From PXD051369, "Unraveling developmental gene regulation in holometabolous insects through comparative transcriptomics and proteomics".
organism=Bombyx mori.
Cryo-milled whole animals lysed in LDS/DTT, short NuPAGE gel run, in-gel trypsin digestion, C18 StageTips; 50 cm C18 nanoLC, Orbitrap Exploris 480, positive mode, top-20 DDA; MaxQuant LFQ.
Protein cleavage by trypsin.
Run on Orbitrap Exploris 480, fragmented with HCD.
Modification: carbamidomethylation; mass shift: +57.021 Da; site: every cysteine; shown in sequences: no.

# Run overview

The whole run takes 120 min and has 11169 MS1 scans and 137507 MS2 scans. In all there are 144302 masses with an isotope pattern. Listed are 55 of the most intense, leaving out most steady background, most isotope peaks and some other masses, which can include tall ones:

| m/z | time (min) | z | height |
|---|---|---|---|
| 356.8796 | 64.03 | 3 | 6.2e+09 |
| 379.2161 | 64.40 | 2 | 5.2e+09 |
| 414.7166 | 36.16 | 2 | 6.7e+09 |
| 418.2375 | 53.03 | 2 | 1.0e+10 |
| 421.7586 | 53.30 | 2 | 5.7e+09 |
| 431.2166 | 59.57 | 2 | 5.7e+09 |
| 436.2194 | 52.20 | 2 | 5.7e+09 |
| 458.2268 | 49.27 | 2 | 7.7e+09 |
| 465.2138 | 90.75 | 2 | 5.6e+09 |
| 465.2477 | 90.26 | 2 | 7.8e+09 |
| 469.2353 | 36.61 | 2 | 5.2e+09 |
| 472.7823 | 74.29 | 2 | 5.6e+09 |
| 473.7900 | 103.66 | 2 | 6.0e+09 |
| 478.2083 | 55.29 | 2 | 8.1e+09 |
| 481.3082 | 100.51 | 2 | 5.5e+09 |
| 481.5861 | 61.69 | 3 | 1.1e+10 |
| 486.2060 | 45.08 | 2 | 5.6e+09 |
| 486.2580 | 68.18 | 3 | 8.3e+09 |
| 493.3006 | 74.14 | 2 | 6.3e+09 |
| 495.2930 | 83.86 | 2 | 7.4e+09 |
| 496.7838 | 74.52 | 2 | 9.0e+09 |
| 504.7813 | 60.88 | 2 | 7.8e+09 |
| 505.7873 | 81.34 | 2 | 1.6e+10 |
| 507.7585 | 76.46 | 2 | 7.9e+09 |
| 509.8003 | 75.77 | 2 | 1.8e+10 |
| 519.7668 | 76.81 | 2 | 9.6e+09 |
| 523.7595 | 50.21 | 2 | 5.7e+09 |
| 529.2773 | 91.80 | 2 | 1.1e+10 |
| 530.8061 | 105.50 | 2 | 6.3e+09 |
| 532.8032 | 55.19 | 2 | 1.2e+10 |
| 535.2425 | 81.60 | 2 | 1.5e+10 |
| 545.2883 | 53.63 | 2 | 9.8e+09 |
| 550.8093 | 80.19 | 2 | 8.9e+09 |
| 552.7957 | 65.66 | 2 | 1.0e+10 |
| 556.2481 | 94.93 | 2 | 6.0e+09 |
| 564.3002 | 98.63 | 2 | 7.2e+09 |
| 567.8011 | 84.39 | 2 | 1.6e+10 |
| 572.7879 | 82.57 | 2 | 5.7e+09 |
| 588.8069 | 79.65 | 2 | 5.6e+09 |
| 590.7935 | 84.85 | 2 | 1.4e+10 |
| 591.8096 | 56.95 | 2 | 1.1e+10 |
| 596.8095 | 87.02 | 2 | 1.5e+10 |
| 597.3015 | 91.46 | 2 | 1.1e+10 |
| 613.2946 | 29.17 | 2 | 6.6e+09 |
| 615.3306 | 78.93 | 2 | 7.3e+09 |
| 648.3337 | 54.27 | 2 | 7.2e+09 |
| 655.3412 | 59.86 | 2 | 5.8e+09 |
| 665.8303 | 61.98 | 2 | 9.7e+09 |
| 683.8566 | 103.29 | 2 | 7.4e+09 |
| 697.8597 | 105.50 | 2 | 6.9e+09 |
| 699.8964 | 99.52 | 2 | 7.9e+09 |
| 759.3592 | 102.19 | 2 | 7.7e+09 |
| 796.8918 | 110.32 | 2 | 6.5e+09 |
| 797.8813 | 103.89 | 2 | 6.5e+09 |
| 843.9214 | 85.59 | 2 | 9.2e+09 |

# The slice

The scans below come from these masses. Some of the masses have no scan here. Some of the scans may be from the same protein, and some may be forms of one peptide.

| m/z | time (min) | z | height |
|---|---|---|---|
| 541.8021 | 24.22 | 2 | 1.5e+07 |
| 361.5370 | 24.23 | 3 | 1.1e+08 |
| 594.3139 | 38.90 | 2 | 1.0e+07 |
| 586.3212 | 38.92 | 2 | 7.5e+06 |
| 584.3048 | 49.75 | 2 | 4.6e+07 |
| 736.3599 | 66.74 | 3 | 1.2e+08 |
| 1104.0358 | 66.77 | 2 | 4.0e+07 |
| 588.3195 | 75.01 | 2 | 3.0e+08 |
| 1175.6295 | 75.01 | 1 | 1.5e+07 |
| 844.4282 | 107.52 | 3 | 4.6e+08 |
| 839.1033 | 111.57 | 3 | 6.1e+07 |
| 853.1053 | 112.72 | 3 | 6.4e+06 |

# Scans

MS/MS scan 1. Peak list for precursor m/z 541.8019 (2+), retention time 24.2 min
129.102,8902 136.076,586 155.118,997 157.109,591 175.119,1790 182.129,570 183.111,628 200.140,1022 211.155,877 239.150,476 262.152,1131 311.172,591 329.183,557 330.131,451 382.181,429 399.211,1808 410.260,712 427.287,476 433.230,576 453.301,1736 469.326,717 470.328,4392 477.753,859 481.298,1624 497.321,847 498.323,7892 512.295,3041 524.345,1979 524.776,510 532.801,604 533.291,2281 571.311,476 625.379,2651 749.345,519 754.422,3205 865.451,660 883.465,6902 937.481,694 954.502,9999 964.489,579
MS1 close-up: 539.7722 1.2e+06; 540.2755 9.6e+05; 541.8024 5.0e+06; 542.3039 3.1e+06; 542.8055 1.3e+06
Fragment annotation:
mz,ion
175.119,y1 +R
262.152,y2 +S
399.211,y3 +H
512.295,y4 +L
625.379,y5 +I
754.422,y6 +E
883.465,y7 +E
954.502,y8 +A
477.753,y8²⁺
200.140,b2 +KA
329.183,b3 +E
571.311,b5 +EI
157.109,y1-H2O
382.181,y3-NH3
865.451,y7-H2O
433.230,y7-H2O²⁺
937.481,y8-NH3
182.129,b2-H2O
183.111,b2-NH3
311.172,b3-H2O
532.801,parent-H2O²⁺
533.291,parent-NH3²⁺
330.131,internal AEE
Sequence: KAEEILHSR
Confidence: 0.99

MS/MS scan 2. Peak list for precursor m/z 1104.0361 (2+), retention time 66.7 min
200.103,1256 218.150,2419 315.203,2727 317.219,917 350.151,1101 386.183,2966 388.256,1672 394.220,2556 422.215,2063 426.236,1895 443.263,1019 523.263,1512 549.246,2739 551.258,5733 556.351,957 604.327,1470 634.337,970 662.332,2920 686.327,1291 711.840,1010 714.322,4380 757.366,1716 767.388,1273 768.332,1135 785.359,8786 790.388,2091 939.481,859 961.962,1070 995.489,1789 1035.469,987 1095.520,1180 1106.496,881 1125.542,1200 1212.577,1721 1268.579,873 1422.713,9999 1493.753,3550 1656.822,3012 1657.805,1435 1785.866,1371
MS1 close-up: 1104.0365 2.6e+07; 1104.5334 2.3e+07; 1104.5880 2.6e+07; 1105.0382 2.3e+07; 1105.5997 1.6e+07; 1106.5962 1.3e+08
Fragment annotation:
mz,ion
218.150,y2 +AK
317.219,y3 +V
388.256,y4 +A
604.327,y6 +TD
767.388,y7 +Y
939.481,y9 +AT
1125.542,y11 +GE
1212.577,y12 +S
1422.713,y14 +PI
1493.753,y15 +A
1656.822,y16 +Y
1785.866,y17 +E
961.962,y18²⁺ +H
422.215,b4
551.258,b5 +E
714.322,b6 +Y
785.359,b7 +A
995.489,b9 +PI
768.332,b7-NH3
711.840,b14-H2O²⁺
394.220,a4
523.263,a5
686.327,a6
757.366,a7
1095.520,parent-NH3²⁺
Sequence: GLNHEYAPISGEATYTDAVAK
Confidence: 0.99

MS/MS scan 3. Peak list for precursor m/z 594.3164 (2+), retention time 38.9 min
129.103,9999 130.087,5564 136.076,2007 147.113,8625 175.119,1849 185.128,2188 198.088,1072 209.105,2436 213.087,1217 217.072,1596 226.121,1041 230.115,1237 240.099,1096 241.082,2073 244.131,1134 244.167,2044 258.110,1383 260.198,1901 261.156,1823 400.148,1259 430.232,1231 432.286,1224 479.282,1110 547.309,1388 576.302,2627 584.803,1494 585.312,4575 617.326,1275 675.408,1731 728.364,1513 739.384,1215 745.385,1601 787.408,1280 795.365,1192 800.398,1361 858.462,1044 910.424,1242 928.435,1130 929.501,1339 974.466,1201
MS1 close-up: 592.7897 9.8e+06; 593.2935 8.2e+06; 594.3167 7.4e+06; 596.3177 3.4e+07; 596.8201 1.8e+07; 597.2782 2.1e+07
Fragment annotation:
mz,ion
147.113,y1 +K
260.198,y2 +I
432.286,y4 +TA
547.309,y5 +D
675.408,y6 +K
400.148,b4
928.435,b9
129.103,y1-H2O
130.087,y1-NH3
910.424,b9-H2O
258.110,a3
585.312,parent-H2O²⁺
Sequence: (ac)-EGGNLKDTAIK
Confidence: 0.85

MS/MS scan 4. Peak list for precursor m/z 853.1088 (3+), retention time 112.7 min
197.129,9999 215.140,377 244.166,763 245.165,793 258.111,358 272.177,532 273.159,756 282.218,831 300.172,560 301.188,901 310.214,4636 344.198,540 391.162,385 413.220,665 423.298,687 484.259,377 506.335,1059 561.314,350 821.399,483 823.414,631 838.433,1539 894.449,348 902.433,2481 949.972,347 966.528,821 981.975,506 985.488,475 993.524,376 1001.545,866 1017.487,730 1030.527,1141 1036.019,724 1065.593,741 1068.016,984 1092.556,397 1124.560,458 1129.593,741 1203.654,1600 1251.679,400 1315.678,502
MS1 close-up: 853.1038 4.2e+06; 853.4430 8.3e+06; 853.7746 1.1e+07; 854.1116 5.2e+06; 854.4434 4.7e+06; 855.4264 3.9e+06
Fragment annotation:
mz,ion
244.166,y2 +PK
301.188,y3 +G
561.314,y5 +M(ox)L
902.433,y8 +PED
1030.527,y9 +K
1129.593,y10 +V
1315.678,y11 +W
981.975,y16²⁺
1017.487,y17²⁺ +A
1068.016,y18²⁺ +T
1124.560,y19²⁺ +L
197.129,b2 +(+26)-LG
310.214,b3 +I
423.298,b4 +L
838.433,y8-CH4SO
966.528,y9-CH4SO
1065.593,y10-CH4SO
1251.679,y11-CH4SO
949.972,y16-CH4SO²⁺
985.488,y17-CH4SO²⁺
1036.019,y18-CH4SO²⁺
1092.556,y19-CH4SO²⁺
506.335,b5-H2O
282.218,a3
215.140,internal LT
258.111,internal EQ
391.162,internal QFD
Sequence: (+26)-LGILTAEQFDQWVKPEDM(ox)LGPK
Confidence: 0.85

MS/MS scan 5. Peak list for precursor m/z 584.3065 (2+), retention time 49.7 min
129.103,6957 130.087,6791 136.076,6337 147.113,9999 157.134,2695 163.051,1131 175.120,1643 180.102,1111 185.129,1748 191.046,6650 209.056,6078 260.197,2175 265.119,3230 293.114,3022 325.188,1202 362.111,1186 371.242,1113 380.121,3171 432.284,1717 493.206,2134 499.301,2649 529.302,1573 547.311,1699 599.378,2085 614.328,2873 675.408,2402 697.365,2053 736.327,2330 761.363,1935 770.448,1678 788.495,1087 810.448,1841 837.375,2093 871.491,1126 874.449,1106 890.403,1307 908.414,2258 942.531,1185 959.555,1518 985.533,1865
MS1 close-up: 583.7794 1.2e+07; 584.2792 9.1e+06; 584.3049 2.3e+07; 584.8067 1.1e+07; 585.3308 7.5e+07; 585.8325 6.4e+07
Relative to scan 3, this peptide measures about 20.02 Da lighter. The peaks in common include scan 3's y1, y2, y4, y5 and y6. Moved by the same mass: scan 3's b4 to 380.121, b9 to 908.414.
Fragment annotation:
mz,ion
147.113,y1 +K
260.197,y2 +I
432.284,y4 +TA
547.311,y5 +D
675.408,y6 +K
788.495,y7 +L
959.555,y9 +GN
209.056,b2 +E(na)G
380.121,b4 +GN
493.206,b5 +L
736.327,b7 +KD
837.375,b8 +T
908.414,b9 +A
129.103,y1-H2O
130.087,y1-NH3
529.302,y5-H2O
942.531,y9-NH3
191.046,b2-H2O
362.111,b4-H2O
890.403,b9-H2O
157.134,internal AI-CO
185.129,internal AI
Sequence: EGGNLKDTAIK with a sodium ion in place of a proton (+21.982 Da); the site is not settled
Confidence: 0.90

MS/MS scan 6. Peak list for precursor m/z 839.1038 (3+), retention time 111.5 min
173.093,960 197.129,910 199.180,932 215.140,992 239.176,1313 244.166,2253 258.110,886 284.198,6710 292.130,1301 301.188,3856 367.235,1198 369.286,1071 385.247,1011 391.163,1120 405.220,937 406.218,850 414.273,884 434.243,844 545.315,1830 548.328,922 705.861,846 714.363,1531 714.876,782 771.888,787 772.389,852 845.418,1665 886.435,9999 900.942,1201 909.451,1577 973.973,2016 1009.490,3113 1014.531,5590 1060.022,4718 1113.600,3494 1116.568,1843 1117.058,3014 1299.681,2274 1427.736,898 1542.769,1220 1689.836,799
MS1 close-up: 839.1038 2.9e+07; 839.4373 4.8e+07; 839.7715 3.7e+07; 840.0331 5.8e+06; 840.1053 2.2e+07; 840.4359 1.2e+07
Fragment annotation:
mz,ion
244.166,y2 +PK
301.188,y3 +G
414.273,y4 +L
545.315,y5 +M
886.435,y8 +PED
1014.531,y9 +K
1113.600,y10 +V
1299.681,y11 +W
1427.736,y12 +Q
1542.769,y13 +D
771.888,y13²⁺
1689.836,y14 +F
845.418,y14²⁺
909.451,y15²⁺ +Q
973.973,y16²⁺ +E
1009.490,y17²⁺ +A
1060.022,y18²⁺ +T
1116.568,y19²⁺ +L
284.198,b3 +LGI
705.861,y12-NH3²⁺
900.942,y15-NH3²⁺
173.093,internal TA
197.129,internal LT-H2O
215.140,internal LT
258.110,internal EQ
385.247,internal GILT
391.163,internal QFD
772.389,y13²⁺ M+1
Sequence: LGILTAEQFDQWVKPEDMLGPK
Confidence: 0.99

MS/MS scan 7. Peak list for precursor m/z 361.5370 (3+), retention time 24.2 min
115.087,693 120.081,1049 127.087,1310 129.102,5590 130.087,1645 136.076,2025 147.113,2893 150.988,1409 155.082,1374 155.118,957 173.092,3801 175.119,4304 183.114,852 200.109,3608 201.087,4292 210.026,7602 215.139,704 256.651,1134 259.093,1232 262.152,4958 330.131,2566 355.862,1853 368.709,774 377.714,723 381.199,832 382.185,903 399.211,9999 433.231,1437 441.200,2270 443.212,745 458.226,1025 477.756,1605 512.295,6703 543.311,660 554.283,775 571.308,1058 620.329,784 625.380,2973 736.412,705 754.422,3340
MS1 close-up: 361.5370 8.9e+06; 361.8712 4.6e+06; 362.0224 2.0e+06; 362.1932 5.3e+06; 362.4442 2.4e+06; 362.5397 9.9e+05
The same neutral mass as scan 1, at another charge and at about the same time. Shared peaks include that scan's b5, y1, y2, y3, y4, y5, y6 and y8²⁺.
Fragment annotation:
mz,ion
175.119,y1 +R
262.152,y2 +S
399.211,y3 +H
200.109,y3²⁺
512.295,y4 +L
256.651,y4²⁺
625.380,y5 +I
754.422,y6 +E
377.714,y6²⁺
477.756,y8²⁺ +AE
458.226,b4
571.308,b5 +I
381.199,y3-H2O
382.185,y3-NH3
736.412,y6-H2O
368.709,y6-H2O²⁺
433.231,y7-H2O²⁺
183.114,b2-NH3
441.200,b4-NH3
554.283,b5-NH3
543.311,a5
355.862,parent-NH3³⁺
173.092,internal AE-CO
201.087,internal AE
259.093,internal EE
330.131,internal AEE
443.212,internal AEEI
Sequence: KAEEILHSR
Confidence: 0.99

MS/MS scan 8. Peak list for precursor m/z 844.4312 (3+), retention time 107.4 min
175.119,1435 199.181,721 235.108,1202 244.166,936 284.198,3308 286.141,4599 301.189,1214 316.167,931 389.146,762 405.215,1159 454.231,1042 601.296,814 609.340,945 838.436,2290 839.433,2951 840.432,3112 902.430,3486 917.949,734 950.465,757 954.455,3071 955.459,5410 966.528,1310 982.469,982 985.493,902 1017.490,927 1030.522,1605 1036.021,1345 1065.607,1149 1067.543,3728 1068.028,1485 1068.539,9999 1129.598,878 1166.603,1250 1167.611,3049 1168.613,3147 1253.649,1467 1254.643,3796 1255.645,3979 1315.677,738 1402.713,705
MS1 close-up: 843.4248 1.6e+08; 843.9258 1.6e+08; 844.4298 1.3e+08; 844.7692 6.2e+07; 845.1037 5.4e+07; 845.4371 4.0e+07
Relative to scan 6, the neutral mass is about 15.98 Da heavier. Recurring here: that scan's b3, y2 and y3. Moved by the same mass, divided by the ion's charge: scan 6's y8 to 902.430, y9 to 1030.522, y10 to 1129.598, y11 to 1315.677, y17²⁺ to 1017.490.
Fragment annotation:
mz,ion
244.166,y2 +PK
301.189,y3 +G
902.430,y8
1030.522,y9 +K
1129.598,y10 +V
1315.677,y11 +W
1017.490,y17²⁺
284.198,b3 +LGI
1402.713,b12
966.528,y9-CH4SO
985.493,y17-CH4SO²⁺
838.436,parent-H2O³⁺
Sequence: LGILTAEQFDQWVKPEDM(ox)LGPK
Confidence: 0.90
Likely co-fragmented peptide: LGDFSVIDTEFSSIR [z=2] - y1 175.119, b3 286.141, y5 609.340, y7 839.433, y8 954.455, y9 1067.543, y10 1166.603, y11 1253.649

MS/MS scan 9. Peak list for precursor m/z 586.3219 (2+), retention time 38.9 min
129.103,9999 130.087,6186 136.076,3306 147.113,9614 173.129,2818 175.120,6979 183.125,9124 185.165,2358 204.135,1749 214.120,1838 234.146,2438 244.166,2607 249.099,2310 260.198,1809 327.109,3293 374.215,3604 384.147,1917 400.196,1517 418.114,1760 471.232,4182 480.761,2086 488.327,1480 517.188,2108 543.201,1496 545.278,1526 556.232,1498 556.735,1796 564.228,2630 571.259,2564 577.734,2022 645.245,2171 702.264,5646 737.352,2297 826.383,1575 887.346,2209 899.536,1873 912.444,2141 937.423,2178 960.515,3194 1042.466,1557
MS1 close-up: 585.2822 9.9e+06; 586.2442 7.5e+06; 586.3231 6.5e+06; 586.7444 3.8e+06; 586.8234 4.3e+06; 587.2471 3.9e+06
Fragment annotation:
mz,ion
147.113,y1 +K
260.198,y2 +I
384.147,b4
912.444,b9
129.103,y1-H2O
130.087,y1-NH3
Sequence: (+26)-EGGNLKDTAIK
Confidence: 0.35

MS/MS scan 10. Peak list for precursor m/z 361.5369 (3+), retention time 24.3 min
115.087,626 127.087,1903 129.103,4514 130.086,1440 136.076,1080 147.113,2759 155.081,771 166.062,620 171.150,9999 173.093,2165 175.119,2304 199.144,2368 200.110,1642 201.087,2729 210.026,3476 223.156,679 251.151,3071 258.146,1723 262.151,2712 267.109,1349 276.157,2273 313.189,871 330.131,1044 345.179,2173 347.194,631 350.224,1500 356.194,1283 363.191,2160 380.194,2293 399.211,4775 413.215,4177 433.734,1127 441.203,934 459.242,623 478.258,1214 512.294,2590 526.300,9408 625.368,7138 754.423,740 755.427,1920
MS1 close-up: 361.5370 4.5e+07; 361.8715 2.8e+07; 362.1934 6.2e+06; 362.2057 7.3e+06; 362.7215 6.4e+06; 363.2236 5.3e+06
The same precursor as scan 7 and at about the same time. Shared peaks include scan 7's y1, y2, y3, y3²⁺, y4, y5 and y6.
Fragment annotation:
mz,ion
175.119,y1 +R
262.151,y2 +S
399.211,y3 +H
200.110,y3²⁺
512.294,y4 +L
625.368,y5 +I
313.189,y5²⁺
754.423,y6 +E
441.203,b4-NH3
330.131,internal AEE
Sequence: KAEEILHSR
Confidence: 0.99

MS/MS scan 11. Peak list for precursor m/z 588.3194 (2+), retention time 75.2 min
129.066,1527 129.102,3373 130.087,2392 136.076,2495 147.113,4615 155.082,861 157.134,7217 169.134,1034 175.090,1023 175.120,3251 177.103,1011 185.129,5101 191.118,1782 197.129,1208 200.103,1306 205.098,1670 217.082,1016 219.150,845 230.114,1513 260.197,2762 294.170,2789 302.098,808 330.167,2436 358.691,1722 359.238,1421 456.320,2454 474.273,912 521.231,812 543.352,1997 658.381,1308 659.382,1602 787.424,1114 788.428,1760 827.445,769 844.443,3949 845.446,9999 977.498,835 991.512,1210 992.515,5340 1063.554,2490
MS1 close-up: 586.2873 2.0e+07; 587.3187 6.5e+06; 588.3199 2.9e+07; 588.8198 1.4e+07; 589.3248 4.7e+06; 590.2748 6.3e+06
Fragment annotation:
mz,ion
147.113,y1 +K
260.197,y2 +I
456.320,y4 +PV
543.352,y5 +S
658.381,y6 +D
787.424,y7 +E
844.443,y8 +G
991.512,y9 +F
185.129,b2 +LA
129.102,y1-H2O
130.087,y1-NH3
157.134,a2
302.098,internal GED
Sequence: LAFGEDSPVIK
Confidence: 0.99

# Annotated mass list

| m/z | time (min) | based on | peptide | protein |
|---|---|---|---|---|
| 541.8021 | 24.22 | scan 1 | KAEEILHSR | Aspartate aminotransferase (Q1HQC7) |
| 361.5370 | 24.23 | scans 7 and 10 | KAEEILHSR | Aspartate aminotransferase (Q1HQC7) |
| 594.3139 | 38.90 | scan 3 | (ac)-EGGNLKDTAIK | fumarate hydratase (A0A8R2M2L1) |
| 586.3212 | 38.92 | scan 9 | (+26)-EGGNLKDTAIK (only a guess) | fumarate hydratase (A0A8R2M2L1), if the peptide is right |
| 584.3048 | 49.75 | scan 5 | EGGNLKDTAIK and a sodium ion in place of a proton (+21.982 Da), position not fixed by the fragments | fumarate hydratase (A0A8R2M2L1) |
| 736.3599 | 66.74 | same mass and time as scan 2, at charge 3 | GLNHEYAPISGEATYTDAVAK | Aspartate aminotransferase (Q1HQC7) |
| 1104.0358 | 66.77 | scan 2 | GLNHEYAPISGEATYTDAVAK | Aspartate aminotransferase (Q1HQC7) |
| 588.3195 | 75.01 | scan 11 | LAFGEDSPVIK | Aspartate aminotransferase (Q1HQC7) |
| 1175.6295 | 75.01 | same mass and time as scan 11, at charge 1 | LAFGEDSPVIK | Aspartate aminotransferase (Q1HQC7) |
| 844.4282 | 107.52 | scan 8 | LGILTAEQFDQWVKPEDM(ox)LGPK | fumarate hydratase (A0A8R2M2L1) |
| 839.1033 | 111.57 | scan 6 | LGILTAEQFDQWVKPEDMLGPK | fumarate hydratase (A0A8R2M2L1) |
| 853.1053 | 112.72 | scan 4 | (+26)-LGILTAEQFDQWVKPEDM(ox)LGPK | fumarate hydratase (A0A8R2M2L1) |

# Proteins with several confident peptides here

- Scans 1, 2, 7, 10 and 11: 3 peptides of Aspartate aminotransferase (732869, Q1HQC7). These scans cover residues 83-123 of its 431 residues.
- Scans 3, 4, 5, 6 and 8: 2 peptides of fumarate hydratase (A0A8R2M2L1). These scans cover residues 446-478 of its 478 residues. Scan 9 may belong here too.